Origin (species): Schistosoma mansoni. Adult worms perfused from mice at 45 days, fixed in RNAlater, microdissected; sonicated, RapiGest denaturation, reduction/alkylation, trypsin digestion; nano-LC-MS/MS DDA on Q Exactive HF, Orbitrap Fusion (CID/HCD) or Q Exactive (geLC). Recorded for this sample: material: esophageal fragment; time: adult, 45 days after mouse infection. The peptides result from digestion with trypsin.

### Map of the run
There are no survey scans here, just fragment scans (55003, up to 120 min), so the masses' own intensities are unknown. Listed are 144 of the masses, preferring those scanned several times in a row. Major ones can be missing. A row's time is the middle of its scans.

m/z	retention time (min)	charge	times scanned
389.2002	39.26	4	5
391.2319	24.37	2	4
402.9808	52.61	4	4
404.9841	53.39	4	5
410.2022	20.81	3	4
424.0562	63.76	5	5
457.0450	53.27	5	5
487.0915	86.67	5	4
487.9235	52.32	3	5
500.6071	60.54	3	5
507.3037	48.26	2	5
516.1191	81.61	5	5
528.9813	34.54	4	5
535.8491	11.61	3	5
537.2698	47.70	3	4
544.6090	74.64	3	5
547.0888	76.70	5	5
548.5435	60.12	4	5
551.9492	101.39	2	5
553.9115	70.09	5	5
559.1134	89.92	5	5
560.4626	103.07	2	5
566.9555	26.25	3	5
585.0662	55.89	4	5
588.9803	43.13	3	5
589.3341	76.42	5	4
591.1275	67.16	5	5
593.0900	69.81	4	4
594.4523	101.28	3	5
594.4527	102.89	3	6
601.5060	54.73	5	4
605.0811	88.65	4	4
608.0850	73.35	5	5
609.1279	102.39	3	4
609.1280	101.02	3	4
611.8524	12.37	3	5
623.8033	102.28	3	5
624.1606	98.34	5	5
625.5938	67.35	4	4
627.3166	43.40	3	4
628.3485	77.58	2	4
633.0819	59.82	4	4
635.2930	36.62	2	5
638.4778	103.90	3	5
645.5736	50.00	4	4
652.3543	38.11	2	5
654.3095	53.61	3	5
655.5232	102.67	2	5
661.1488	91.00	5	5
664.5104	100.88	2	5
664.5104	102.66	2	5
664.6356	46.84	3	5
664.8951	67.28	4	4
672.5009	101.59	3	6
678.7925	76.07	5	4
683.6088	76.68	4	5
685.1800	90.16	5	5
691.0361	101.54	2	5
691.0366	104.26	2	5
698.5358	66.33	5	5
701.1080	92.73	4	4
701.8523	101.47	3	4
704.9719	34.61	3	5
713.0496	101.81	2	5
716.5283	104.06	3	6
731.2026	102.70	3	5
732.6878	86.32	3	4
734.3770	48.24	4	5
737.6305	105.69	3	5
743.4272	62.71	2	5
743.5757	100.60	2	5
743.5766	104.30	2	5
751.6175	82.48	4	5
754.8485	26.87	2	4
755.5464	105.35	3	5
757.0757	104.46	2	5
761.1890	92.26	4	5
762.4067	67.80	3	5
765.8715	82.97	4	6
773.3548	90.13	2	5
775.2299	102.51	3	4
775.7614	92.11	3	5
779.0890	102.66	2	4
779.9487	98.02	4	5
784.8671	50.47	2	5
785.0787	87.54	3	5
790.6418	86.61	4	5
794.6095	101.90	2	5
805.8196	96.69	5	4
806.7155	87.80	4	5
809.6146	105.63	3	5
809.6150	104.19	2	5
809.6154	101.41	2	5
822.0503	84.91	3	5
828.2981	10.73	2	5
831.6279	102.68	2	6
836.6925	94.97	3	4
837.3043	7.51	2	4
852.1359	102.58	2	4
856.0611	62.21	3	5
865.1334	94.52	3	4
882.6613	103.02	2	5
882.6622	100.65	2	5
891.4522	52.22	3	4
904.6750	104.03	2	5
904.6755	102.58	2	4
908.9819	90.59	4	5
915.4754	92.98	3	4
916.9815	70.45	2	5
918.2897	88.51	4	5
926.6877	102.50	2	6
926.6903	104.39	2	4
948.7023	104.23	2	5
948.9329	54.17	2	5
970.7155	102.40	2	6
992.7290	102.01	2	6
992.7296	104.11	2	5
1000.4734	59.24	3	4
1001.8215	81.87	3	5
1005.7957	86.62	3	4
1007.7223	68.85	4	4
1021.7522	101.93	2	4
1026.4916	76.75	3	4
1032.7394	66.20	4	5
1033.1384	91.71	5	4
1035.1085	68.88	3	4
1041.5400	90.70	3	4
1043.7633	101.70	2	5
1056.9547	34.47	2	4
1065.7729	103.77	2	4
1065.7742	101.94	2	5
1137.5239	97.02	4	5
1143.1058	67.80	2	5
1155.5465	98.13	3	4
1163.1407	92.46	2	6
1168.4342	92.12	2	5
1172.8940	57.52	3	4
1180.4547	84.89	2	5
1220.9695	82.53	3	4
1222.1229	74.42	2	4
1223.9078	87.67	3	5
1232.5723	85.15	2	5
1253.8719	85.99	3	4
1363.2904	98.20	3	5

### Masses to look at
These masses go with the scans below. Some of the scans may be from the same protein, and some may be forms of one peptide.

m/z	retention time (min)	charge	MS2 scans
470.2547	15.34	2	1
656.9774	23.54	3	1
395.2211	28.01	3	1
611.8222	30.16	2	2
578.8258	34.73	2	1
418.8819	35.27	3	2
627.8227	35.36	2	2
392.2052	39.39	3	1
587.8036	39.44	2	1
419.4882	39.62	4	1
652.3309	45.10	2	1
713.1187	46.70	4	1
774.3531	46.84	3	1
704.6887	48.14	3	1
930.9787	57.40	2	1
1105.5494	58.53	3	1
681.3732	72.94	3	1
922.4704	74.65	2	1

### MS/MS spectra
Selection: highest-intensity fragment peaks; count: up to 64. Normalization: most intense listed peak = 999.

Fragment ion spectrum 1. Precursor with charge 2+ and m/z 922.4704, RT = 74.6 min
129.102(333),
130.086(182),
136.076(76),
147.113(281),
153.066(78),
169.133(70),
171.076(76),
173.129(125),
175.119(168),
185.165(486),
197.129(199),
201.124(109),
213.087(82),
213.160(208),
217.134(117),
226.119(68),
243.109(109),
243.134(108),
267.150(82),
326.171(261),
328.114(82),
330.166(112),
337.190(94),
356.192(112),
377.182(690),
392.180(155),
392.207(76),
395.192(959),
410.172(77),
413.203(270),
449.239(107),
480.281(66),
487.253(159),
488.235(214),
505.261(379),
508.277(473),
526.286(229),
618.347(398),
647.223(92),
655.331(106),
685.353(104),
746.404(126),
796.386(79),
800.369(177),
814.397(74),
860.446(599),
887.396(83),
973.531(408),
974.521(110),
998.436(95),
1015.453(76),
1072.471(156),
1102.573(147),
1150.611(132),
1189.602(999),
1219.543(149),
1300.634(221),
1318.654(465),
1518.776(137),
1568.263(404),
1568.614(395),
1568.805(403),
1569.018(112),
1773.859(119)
Marked peaks:
y1 +K 147.113
y4 +QTE 505.261
y5 +L 618.347
y6 +Q 746.404
y7 +N 860.446
y8 +I 973.531
y9 +E 1102.573
y10 +S 1189.602
y11 +E 1318.654
y13 +SL 1518.776
b3 +(-17.03)-QIT 326.171
b4 +S 413.203
b5 +L 526.286
b6 +E 655.331
y1-H2O 129.102
y1-NH3 130.086
y4-H2O 487.253
y4-NH3 488.235
y11-H2O 1300.634
b4-H2O 395.192
b5-H2O 508.277
a2 197.129
SL-CO internal 173.129
SL internal 201.124
NQ internal 243.109
LE internal 243.134
SLE internal 330.166
INQ internal 356.192
Candidate sequences: {"(-17.03)-QITSLESEINQLQTEK": "confident, 99%"}
From: Dynactin subunit 1 (A0A3Q0KPL2)

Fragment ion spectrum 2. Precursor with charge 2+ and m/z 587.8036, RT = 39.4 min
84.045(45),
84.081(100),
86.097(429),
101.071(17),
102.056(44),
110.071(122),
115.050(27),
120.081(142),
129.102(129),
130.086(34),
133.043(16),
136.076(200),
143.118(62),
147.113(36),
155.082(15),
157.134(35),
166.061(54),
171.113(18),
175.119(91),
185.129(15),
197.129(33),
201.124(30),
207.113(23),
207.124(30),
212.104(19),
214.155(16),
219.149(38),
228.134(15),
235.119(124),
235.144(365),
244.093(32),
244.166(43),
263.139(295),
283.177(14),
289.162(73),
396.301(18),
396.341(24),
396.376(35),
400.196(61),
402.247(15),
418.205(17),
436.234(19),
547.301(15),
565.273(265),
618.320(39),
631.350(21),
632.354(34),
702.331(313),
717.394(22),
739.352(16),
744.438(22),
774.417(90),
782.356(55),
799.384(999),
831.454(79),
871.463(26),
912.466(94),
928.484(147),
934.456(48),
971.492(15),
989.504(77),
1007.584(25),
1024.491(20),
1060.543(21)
Marked peaks:
y1 +R 175.119
y2 +N 289.162
y3 +E 418.205
y4 +F 565.273
y5 +H 702.331
y6 +P 799.384
y6^2 400.196
y7 +I 912.466
b2 +VY 263.139
y6-NH3 782.356
a2 235.144
PH-CO internal 207.124
PH internal 235.119
EN internal 244.093
imm. E-H2O 84.045
imm. L/I 86.097
imm. E 102.056
imm. H 110.071
imm. F 120.081
imm. Y 136.076
Candidate sequences: {"VYIPHFENR": "confident, 99%"}
From: Epidermal growth factor receptor kinase substrate eps8-related protein (A0A5K4ED01)

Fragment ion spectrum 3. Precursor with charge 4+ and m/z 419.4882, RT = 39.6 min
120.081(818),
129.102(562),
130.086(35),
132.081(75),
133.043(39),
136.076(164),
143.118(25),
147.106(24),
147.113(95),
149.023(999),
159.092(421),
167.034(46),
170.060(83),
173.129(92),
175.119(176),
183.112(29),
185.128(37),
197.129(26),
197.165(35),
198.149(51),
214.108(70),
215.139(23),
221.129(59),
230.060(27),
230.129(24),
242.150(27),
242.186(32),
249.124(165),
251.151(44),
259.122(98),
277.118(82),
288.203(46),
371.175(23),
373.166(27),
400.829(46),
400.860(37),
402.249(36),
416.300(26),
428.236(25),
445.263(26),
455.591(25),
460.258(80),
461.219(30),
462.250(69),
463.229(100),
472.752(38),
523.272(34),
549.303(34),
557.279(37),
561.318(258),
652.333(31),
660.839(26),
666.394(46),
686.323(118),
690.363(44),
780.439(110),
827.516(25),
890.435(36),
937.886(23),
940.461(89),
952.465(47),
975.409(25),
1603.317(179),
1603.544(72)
Marked peaks:
y1 +R 175.119
y3 +NR 445.263
y7^2 472.752
y8^2 +T 523.272
y10^2 +QF 660.839
b2 +IK 242.186
y3-NH3 428.236
y4-NH3 557.279
y5-NH3 686.323
y10-NH3^2 652.333
imm. F 120.081
Candidate sequences: {"IKIQFTQLEENRR": "confident, 99%"}
From: Dynactin subunit 1 (A0A3Q0KPL2)

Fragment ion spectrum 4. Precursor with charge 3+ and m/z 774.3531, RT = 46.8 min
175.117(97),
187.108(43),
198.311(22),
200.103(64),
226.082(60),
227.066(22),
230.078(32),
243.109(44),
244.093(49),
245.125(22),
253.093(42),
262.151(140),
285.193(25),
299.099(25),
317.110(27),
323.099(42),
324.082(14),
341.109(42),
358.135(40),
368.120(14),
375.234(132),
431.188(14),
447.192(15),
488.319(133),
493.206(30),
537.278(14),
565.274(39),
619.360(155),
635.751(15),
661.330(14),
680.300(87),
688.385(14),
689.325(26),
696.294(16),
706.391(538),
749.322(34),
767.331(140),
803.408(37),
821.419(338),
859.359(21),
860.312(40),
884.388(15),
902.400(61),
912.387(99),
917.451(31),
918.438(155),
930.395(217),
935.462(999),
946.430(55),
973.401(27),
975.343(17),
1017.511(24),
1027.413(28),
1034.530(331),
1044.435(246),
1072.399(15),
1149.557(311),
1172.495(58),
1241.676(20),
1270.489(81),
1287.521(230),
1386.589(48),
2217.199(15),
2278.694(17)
Marked peaks:
y1 +R 175.117
y2 +S 262.151
y3 +I 375.234
y4 +L 488.319
y5 +M 619.360
y6 +S 706.391
y7 +D 821.419
y8 +N 935.462
y9 +V 1034.530
y10 +D 1149.557
b3 +AGA 200.103
b6 +LDH 565.274
b7 +D 680.300
b8 +S 767.331
b9 +Y 930.395
b10 +N 1044.435
b11 +Q 1172.495
b12 +D 1287.521
b13 +V 1386.589
y2-NH3 245.125
y6-H2O 688.385
y7-H2O 803.408
y8-H2O 917.451
y8-NH3 918.438
y9-NH3 1017.511
b8-H2O 749.322
b9-H2O 912.387
b10-NH3 1027.413
b12-NH3 1270.489
b12-NH3^2 635.751
a6 537.278
a9 902.400
ND internal 230.078
NQ internal 243.109
QD internal 244.093
DH internal 253.093
NDS-H2O internal 299.099
NDS internal 317.110
NQD internal 358.135
DHD internal 368.120
DSML internal 447.192
SYNQ internal 493.206
Candidate sequences: {"AGALDHDSYNQDVNDSMLISR": "confident, 99%"}
From: Epidermal growth factor receptor kinase substrate eps8-related protein (A0A5K4ED01)

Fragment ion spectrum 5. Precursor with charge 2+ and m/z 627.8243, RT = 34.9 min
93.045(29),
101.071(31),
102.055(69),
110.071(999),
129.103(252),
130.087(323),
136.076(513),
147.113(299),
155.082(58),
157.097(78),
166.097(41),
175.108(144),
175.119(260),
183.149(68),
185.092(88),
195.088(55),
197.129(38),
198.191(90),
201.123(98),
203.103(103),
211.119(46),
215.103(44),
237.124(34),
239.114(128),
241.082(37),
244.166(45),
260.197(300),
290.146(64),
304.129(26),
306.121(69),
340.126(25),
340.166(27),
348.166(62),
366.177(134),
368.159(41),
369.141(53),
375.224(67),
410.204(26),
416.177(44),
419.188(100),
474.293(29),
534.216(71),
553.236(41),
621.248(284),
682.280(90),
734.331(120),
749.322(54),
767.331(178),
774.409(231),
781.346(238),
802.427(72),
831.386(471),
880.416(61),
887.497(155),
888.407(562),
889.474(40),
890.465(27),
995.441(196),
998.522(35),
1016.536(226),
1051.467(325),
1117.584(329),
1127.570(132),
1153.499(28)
Marked peaks:
y1 +R 175.119
y2 +D 290.146
y7 774.409
y8 +I 887.497
y9 +E 1016.536
y10 +T 1117.584
b2 +HT 239.114
b3 +E 368.159
y9-H2O 998.522
a2 211.119
imm. E 102.055
imm. H 110.071
Candidate sequences: {"HTEIGLLNSDR": "confident, 99%"}
From: Multivesicular body subunit 12A (A0A3Q0KEF9)

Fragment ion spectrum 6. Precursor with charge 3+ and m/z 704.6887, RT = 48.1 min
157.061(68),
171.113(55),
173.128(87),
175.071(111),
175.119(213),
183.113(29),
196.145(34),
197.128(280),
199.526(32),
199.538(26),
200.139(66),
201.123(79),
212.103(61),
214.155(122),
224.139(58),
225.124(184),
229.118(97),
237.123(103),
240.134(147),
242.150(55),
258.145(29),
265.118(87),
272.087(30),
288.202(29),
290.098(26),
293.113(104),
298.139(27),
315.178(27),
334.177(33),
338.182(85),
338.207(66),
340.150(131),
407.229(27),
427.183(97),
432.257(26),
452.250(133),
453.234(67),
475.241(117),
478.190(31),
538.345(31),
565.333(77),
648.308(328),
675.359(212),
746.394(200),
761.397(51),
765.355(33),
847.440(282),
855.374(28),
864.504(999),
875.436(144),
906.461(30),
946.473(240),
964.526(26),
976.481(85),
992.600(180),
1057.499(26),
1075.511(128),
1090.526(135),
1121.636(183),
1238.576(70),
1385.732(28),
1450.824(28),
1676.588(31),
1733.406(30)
Marked peaks:
y1 +R 175.119
y2 +Y 338.182
y3 +H 475.241
y5 +SL 675.359
y6 +A 746.394
y7 +T 847.440
y8 +E 976.481
y9 +N 1090.526
y13^2 765.355
b2 +QL 242.150
b2-H2O 224.139
b2-NH3 225.124
b3-NH3 338.207
b4-H2O 452.250
b4-NH3 453.234
b5-H2O 565.333
a2 214.155
Candidate sequences: {"QLLN(+0.98)LPNNNNETASLHYR": "fairly confident, 90%"}
From: Dynactin subunit 1 (A0A3Q0KPL2)

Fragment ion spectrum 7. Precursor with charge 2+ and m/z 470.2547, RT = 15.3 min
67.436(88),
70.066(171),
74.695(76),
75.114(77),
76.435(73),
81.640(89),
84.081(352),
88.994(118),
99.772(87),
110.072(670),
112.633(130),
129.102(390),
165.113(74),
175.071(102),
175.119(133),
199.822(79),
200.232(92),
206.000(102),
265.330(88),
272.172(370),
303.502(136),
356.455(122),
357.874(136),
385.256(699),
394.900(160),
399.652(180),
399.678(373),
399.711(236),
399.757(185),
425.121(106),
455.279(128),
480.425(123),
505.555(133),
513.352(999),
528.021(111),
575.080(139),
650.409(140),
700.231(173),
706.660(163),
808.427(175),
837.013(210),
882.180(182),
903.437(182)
Marked peaks:
y1 +R 175.119
y2 +P 272.172
y3 +I 385.256
y4 +K 513.352
y5 +H 650.409
a2 175.071
imm. P 70.066
imm. K-NH3 84.081
imm. H 110.072
Candidate sequences: {"DSSHKIPR": "confident, 99%"}
From: Dynactin subunit 1 (A0A3Q0KPL2)

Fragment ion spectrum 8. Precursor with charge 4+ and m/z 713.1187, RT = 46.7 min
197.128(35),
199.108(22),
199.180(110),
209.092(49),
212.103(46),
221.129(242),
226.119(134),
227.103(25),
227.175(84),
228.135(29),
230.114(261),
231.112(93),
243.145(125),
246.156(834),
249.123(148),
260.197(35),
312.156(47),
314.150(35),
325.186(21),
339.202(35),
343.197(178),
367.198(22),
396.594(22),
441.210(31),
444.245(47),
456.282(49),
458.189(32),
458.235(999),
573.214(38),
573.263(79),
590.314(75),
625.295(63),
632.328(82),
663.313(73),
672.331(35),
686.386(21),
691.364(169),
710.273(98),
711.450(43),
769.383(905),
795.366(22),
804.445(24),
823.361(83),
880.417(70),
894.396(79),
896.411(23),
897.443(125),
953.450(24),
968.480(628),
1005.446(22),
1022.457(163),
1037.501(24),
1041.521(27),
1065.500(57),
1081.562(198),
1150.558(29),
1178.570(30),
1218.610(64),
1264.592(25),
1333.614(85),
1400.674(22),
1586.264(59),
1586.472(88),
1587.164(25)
Marked peaks:
y2 +AR 246.156
y4 +PD 458.235
y5 +D 573.263
y6 +V 672.331
y7 +P 769.383
y8 +Q 897.443
y9 +A 968.480
y10 +I 1081.562
b2 +FT 249.123
y4-NH3 441.210
y8-NH3 880.417
b2-H2O 231.112
b6-H2O 686.386
a2 221.129
PV internal 197.128
PT internal 199.108
LI-CO internal 199.180
TQ-H2O internal 212.103
QP internal 226.119
LI internal 227.175
IN internal 228.135
TQ internal 230.114
NK internal 243.145
PVD internal 312.156
QPV internal 325.186
TQL internal 343.197
TTQL internal 444.245
TQLI internal 456.282
PTSGD internal 458.189
Candidate sequences: {"FTTQLIINKPTSGDNHIAQPVDPDAR as its M+1 isotope": "fairly confident, 90%"}
From: TGc domain-containing protein (A0A5K4F232)

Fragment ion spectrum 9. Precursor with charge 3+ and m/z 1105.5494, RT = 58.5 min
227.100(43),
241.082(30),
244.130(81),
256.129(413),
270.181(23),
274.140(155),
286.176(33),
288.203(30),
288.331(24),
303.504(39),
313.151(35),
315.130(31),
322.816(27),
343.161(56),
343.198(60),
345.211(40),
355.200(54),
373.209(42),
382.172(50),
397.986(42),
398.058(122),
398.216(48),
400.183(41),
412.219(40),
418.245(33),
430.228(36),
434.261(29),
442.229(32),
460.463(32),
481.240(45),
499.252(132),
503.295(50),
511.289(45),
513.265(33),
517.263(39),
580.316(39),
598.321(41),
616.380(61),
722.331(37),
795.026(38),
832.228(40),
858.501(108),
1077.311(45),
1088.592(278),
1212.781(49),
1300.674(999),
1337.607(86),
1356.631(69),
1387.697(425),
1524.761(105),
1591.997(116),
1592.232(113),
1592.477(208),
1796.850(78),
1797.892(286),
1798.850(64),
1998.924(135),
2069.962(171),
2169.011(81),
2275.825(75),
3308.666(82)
Marked peaks:
y2 +LR 288.203
y4 +TN 503.295
y5 +L 616.380
y7 +LE 858.501
y9 +TE 1088.592
y11 +PD 1300.674
y12 +S 1387.697
y13 +H 1524.761
y17 1796.850
y19 +SD 1998.924
y20 +A 2069.962
y21 +V 2169.011
b3 +SSV 274.140
b4 +V 373.209
b6 +SG 517.263
b3-H2O 256.129
b4-H2O 355.200
b5-H2O 442.229
b6-H2O 499.252
b7-H2O 598.321
a4 345.211
VSG internal 244.130
AVV internal 270.181
SVV internal 286.176
VVSG internal 343.198
Candidate sequences: {"SSVVSGVVSSSAVVASDGGGTHSPDTELELTNLR": "fairly confident, 90%"}
From: Dynactin subunit 1 (A0A3Q0KPL2)

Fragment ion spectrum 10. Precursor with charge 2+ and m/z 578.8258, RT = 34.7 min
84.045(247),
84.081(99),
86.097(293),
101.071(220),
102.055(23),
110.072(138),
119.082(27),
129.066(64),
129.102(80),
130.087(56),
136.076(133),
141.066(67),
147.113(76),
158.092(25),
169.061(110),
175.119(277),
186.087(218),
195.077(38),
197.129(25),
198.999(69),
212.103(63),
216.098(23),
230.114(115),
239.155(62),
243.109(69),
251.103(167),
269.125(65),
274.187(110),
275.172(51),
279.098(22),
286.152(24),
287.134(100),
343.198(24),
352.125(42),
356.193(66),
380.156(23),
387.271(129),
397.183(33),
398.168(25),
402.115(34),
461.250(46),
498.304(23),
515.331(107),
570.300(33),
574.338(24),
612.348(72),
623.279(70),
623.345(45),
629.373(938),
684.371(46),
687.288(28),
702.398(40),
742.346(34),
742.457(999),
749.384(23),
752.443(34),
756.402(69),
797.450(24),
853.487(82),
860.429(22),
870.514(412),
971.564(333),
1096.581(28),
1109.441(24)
Marked peaks:
y1 +R 175.119
y2 +V 274.187
y3 +L 387.271
y4 +Q 515.331
y5 +N 629.373
y6 +I 742.457
y7 +Q 870.514
y8 +T 971.564
b2 +AN 186.087
b3 +T 287.134
y4-NH3 498.304
y5-NH3 612.348
y7-NH3 853.487
b2-NH3 169.061
b3-H2O 269.125
b4-H2O 397.183
b4-NH3 398.168
a2 158.092
TQ-H2O internal 212.103
NT internal 216.098
TQ internal 230.114
NQ internal 243.109
TQI internal 343.198
QIN internal 356.193
imm. Q-NH3 84.045
imm. L/I 86.097
imm. Q 101.071
Candidate sequences: {"ANTQINQLVR": "confident, 99%"}
From: Dynactin subunit 1 (A0A3Q0KPL2)

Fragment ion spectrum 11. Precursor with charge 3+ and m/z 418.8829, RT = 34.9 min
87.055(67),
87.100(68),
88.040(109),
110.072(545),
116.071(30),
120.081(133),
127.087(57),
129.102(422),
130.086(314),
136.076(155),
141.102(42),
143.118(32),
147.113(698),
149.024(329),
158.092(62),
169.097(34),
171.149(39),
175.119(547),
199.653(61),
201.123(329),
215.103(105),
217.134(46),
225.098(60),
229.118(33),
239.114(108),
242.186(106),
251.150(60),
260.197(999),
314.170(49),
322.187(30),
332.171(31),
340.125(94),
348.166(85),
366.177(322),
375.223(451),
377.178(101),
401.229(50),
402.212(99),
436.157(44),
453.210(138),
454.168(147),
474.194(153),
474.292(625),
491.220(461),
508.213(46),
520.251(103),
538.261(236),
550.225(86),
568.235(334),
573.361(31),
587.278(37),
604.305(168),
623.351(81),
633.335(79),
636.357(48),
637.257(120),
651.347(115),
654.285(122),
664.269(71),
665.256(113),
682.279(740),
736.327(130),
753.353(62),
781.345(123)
Marked peaks:
y1 +R 175.119
y3 +SD 377.178
y4 +N 491.220
y5 +L 604.305
b2 +HT 239.114
b5 +EIG 538.261
b6 +L 651.347
y1-NH3 158.092
y4-NH3 474.194
y5-NH3 587.278
b5-H2O 520.251
b6-H2O 633.335
a6 623.351
imm. N 87.055
imm. D 88.040
imm. H 110.072
Candidate sequences: {"HTEIGLLNSDR": "fairly confident, 90%"}
From: Multivesicular body subunit 12A (A0A3Q0KEF9)

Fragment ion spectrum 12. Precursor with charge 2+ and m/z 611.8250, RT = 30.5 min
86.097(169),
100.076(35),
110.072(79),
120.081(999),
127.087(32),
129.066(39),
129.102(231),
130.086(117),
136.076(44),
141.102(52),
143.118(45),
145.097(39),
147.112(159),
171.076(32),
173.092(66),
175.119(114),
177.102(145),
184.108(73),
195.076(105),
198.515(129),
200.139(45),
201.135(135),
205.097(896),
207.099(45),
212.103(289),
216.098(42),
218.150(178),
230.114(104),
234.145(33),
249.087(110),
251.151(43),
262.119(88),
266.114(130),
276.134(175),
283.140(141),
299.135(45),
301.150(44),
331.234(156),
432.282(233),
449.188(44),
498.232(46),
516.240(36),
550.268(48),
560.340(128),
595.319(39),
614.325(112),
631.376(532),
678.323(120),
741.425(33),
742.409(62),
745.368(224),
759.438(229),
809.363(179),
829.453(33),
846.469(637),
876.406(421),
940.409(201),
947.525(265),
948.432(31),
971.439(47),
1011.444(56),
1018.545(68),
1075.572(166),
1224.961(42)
Marked peaks:
y1 +K 147.112
y2 +A 218.150
y3 +L 331.234
y4 +T 432.282
y5 +Q 560.340
y6 +A 631.376
y7 +Q 759.438
y8 +S 846.469
y10 +AT 1018.545
y11 +G 1075.572
b2 +FG 205.097
b3 +A 276.134
y1-H2O 129.102
y1-NH3 130.086
y2-H2O 200.139
y7-H2O 741.425
y7-NH3 742.409
a2 177.102
GA internal 129.066
AT-CO internal 145.097
AT internal 173.092
QT-H2O internal 212.103
SQ internal 216.098
QT internal 230.114
AQT-H2O internal 283.140
AQT internal 301.150
imm. L/I 86.097
imm. F 120.081
Candidate sequences: {"FGATSQAQTLAK": "confident, 99%"}
From: Dynactin subunit 1 (A0A3Q0KPL2)

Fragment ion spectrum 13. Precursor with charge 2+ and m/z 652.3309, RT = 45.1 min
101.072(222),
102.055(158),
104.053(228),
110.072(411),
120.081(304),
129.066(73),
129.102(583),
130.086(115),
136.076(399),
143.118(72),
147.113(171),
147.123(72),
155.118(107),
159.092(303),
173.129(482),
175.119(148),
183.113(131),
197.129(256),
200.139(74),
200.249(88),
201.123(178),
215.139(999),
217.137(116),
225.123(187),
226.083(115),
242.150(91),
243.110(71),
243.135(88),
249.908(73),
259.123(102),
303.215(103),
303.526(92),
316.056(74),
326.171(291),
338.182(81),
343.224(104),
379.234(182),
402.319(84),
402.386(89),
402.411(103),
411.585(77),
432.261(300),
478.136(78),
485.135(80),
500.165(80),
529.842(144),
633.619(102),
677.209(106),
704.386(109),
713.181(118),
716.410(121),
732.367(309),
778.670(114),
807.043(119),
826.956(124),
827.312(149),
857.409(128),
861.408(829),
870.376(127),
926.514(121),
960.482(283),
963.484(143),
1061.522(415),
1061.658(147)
Marked peaks:
y1 +K 147.113
y3 +WV 432.261
y6 +NGE 732.367
y7 +E 861.408
y8 +V 960.482
y9 +T 1061.522
b2 +EL 243.135
y1-H2O 129.102
y1-NH3 130.086
b2-H2O 225.123
b3-H2O 326.171
a1 102.055
a2 215.139
imm. W 159.092
Candidate sequences: {"ELTVENGEWVK": "confident, 99%"}
From: Epidermal growth factor receptor kinase substrate eps8-related protein (A0A5K4ED01)

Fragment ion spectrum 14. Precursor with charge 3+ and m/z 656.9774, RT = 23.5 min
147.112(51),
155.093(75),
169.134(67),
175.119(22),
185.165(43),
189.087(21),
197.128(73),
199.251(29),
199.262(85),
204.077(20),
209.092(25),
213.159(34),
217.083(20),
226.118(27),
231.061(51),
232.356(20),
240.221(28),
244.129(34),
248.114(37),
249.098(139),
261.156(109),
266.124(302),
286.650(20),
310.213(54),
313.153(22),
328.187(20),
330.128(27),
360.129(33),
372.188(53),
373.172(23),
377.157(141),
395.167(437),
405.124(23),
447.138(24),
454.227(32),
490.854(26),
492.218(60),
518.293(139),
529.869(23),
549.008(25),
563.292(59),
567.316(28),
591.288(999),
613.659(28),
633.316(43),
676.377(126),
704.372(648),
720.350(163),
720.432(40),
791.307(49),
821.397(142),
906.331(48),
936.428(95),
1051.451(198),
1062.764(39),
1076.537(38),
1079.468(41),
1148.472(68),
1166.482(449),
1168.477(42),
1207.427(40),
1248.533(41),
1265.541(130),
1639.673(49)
Marked peaks:
y1 +K 147.112
y2 +N 261.156
y4 +KE 518.293
y5 +D 633.316
y6 +S 720.350
y7 +T 821.397
y8 +D 936.428
y9 +D 1051.451
y10 +D 1166.482
y11 +V 1265.541
b2 +HQ 266.124
b3 +E 395.167
b4 +P 492.218
b5 +V 591.288
b6 +I 704.372
y2-NH3 244.129
y3-H2O 372.188
y3-NH3 373.172
y10-H2O 1148.472
y11-NH3 1248.533
b2-H2O 248.114
b2-NH3 249.098
b3-H2O 377.157
a5 563.292
a6 676.377
PV-CO internal 169.134
VI-CO internal 185.165
TS internal 189.087
PV internal 197.128
VI internal 213.159
DT internal 217.083
DD internal 231.061
PVI internal 310.213
IVD internal 328.187
VDD internal 330.128
DDDT internal 447.138
QEPV internal 454.227
Candidate sequences: {"HQEPVIVDDDTSDKENK": "confident, 99%"}
From: Dynactin subunit 1 (A0A3Q0KPL2)

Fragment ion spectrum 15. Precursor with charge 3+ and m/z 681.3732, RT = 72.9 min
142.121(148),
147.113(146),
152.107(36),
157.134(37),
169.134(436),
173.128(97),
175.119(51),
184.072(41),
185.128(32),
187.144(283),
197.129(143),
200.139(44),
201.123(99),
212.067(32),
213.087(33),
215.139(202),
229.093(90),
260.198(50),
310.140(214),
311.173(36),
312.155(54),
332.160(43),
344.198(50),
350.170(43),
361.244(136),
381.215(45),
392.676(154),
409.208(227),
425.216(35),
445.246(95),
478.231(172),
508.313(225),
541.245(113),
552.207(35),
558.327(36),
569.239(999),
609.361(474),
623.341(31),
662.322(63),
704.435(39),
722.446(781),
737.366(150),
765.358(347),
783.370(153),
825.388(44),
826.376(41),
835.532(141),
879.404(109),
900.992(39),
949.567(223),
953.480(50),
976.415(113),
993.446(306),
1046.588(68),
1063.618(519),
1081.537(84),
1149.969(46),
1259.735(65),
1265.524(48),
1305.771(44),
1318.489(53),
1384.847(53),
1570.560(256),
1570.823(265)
Marked peaks:
y1 +K 147.113
y2 +I 260.198
y3 +T 361.244
y4 +F 508.313
y5 +T 609.361
y6 +L 722.446
y7 +L 835.532
y8 +N 949.567
y9 +N 1063.618
y11 +PV 1259.735
b2 +IT 215.139
b6 623.341
b7 +C(+57.02) 783.370
y6-H2O 704.435
y9-NH3 1046.588
b2-H2O 197.129
b7-H2O 765.358
a2 187.144
PD internal 213.087
NN internal 229.093
PPD internal 310.140
PVN internal 311.173
PDV internal 312.155
TFT-H2O internal 332.160
TFT internal 350.170
PPDV internal 409.208
PVNN internal 425.216
PPDVC(+57.02) internal 569.239
Candidate sequences: {"ITPPDVC(+57.02)PVNNLLTFTIK": "confident, 99%"}
From: Epidermal growth factor receptor kinase substrate eps8-related protein (A0A5K4ED01)

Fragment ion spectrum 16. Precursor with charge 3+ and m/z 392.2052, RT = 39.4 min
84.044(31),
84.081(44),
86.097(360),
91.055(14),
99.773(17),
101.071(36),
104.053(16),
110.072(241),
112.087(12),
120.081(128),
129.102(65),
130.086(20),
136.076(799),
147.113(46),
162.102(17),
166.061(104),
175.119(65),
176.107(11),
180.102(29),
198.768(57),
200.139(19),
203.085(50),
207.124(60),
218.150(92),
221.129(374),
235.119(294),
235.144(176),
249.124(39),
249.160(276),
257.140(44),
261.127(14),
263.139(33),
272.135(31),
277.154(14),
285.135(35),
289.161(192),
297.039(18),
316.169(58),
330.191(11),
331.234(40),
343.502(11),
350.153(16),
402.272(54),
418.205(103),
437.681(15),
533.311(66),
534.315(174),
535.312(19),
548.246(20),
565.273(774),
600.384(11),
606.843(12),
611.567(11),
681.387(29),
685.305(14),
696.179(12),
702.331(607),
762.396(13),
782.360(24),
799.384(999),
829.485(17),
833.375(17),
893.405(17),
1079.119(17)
Same neutral mass as scan 2, at another charge and at about the same time. Shared peaks include that scan's b2, y1, y2, y3, y4, y5 and y6.
Marked peaks:
y1 +R 175.119
y2 +N 289.161
y3 +E 418.205
y4 +F 565.273
y5 +H 702.331
y6 +P 799.384
b2 +VY 263.139
y2-NH3 272.135
y4-NH3 548.246
y5-NH3 685.305
y6-NH3 782.360
a2 235.144
PH-CO internal 207.124
PH internal 235.119
YI-CO internal 249.160
HF-CO internal 257.140
YI internal 277.154
HF internal 285.135
imm. E-H2O 84.044
imm. L/I 86.097
imm. H 110.072
imm. R-NH3 112.087
imm. F 120.081
imm. Y 136.076
Candidate sequences: {"VYIPHFENR": "confident, 99%"}
From: Epidermal growth factor receptor kinase substrate eps8-related protein (A0A5K4ED01)

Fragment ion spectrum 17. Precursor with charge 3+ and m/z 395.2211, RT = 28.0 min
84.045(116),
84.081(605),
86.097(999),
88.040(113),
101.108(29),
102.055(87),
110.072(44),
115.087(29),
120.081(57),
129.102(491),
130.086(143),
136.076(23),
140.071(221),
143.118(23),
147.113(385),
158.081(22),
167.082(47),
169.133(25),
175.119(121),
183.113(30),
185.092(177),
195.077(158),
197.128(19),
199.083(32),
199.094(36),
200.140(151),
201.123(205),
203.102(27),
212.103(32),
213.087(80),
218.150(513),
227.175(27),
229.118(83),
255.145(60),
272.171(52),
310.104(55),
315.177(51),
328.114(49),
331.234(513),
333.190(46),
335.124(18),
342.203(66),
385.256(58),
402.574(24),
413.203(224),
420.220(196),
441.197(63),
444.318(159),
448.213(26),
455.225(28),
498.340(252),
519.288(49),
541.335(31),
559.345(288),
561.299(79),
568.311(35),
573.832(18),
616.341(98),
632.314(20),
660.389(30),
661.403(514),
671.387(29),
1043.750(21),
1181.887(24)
Marked peaks:
y1 +R 175.119
y3 +TG 333.190
y4 +S 420.220
y5 +V 519.288
y6 +P 616.341
b4 455.225
b5 +L 568.311
y3-H2O 315.177
a1 88.040
imm. K-NH3 84.081
imm. L/I 86.097
imm. K 101.108
Candidate sequences: {"DKPNLPVSTGR": "confident, 99%"}
From: Dynactin subunit 1 (A0A3Q0KPL2)

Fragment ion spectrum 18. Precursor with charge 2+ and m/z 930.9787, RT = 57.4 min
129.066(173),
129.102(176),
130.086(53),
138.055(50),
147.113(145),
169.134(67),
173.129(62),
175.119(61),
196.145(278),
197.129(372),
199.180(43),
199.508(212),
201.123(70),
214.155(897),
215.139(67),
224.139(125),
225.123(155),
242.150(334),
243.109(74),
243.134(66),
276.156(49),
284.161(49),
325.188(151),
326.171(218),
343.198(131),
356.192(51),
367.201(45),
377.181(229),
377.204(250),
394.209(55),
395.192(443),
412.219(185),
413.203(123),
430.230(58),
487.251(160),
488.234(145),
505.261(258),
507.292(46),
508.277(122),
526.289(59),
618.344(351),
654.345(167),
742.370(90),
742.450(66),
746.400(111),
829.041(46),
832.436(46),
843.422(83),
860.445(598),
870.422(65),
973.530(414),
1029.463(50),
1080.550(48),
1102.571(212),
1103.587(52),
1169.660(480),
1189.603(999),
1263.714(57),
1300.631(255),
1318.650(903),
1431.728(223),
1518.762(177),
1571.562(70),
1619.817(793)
Compared with scan 1, the neutral mass is about 17.02 Da heavier. The peaks in common include scan 1's y5, y6, y7, y8, y9, y10, y11 and y13. Shifted by that mass: that scan's b4 to 430.230.
Marked peaks:
y1 +K 147.113
y2 +E 276.156
y3 +T 377.204
y4 +Q 505.261
y5 +L 618.344
y6 +Q 746.400
y7 +N 860.445
y8 +I 973.530
y9 +E 1102.571
y10 +S 1189.603
y11 +E 1318.650
y12 +L 1431.728
y13 +S 1518.762
y14 +T 1619.817
b2 +QI 242.150
b3 +T 343.198
b4 +S 430.230
y1-H2O 129.102
y1-NH3 130.086
y4-H2O 487.251
y4-NH3 488.234
y7-NH3 843.422
y11-H2O 1300.631
b2-H2O 224.139
b2-NH3 225.123
b3-H2O 325.188
b3-NH3 326.171
b4-H2O 412.219
b4-NH3 413.203
b5-NH3 526.289
b6-H2O 654.345
b7-NH3 742.370
b8-H2O 870.422
a2 214.155
SL-CO internal 173.129
IT-H2O internal 197.129
SL internal 201.123
IT internal 215.139
NQ internal 243.109
LE internal 243.134
INQ internal 356.192
Candidate sequences: {"QITSLESEINQLQTEK": "confident, 99%"}
From: Dynactin subunit 1 (A0A3Q0KPL2)

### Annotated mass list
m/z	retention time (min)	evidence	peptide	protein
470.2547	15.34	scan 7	DSSHKIPR	Dynactin subunit 1 (A0A3Q0KPL2)
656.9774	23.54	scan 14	HQEPVIVDDDTSDKENK	Dynactin subunit 1 (A0A3Q0KPL2)
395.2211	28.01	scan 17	DKPNLPVSTGR	Dynactin subunit 1 (A0A3Q0KPL2)
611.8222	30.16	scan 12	FGATSQAQTLAK	Dynactin subunit 1 (A0A3Q0KPL2)
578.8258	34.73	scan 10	ANTQINQLVR	Dynactin subunit 1 (A0A3Q0KPL2)
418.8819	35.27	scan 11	HTEIGLLNSDR	Multivesicular body subunit 12A (A0A3Q0KEF9)
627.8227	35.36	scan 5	HTEIGLLNSDR	Multivesicular body subunit 12A (A0A3Q0KEF9)
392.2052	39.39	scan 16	VYIPHFENR	Epidermal growth factor receptor kinase substrate eps8-related protein (A0A5K4ED01)
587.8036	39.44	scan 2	VYIPHFENR	Epidermal growth factor receptor kinase substrate eps8-related protein (A0A5K4ED01)
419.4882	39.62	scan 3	IKIQFTQLEENRR	Dynactin subunit 1 (A0A3Q0KPL2)
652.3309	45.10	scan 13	ELTVENGEWVK	Epidermal growth factor receptor kinase substrate eps8-related protein (A0A5K4ED01)
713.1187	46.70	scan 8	FTTQLIINKPTSGDNHIAQPVDPDAR as its M+1 isotope	TGc domain-containing protein (A0A5K4F232)
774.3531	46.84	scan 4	AGALDHDSYNQDVNDSMLISR	Epidermal growth factor receptor kinase substrate eps8-related protein (A0A5K4ED01)
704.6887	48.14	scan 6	QLLN(+0.98)LPNNNNETASLHYR	Dynactin subunit 1 (A0A3Q0KPL2)
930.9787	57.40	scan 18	QITSLESEINQLQTEK	Dynactin subunit 1 (A0A3Q0KPL2)
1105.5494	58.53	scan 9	SSVVSGVVSSSAVVASDGGGTHSPDTELELTNLR	Dynactin subunit 1 (A0A3Q0KPL2)
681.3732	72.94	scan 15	ITPPDVC(+57.02)PVNNLLTFTIK	Epidermal growth factor receptor kinase substrate eps8-related protein (A0A5K4ED01)
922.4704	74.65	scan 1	(-17.03)-QITSLESEINQLQTEK	Dynactin subunit 1 (A0A3Q0KPL2)

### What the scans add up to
- Scans 1, 3, 6, 7, 9, 10, 12, 14, 17 and 18: 9 peptides of Dynactin subunit 1 (A0A3Q0KPL2). These scans cover residues 155-165, 282-323, 353-365, 503-518, 601-610, 680-691, 1352-1368 and 1481-1498 of its 1541 residues.
- Scans 2, 4, 13, 15 and 16: 4 peptides of Epidermal growth factor receptor kinase substrate eps8-related protein (A0A5K4ED01). These scans cover residues 91-108, 142-162, 375-383 and 448-458 of its 490 residues.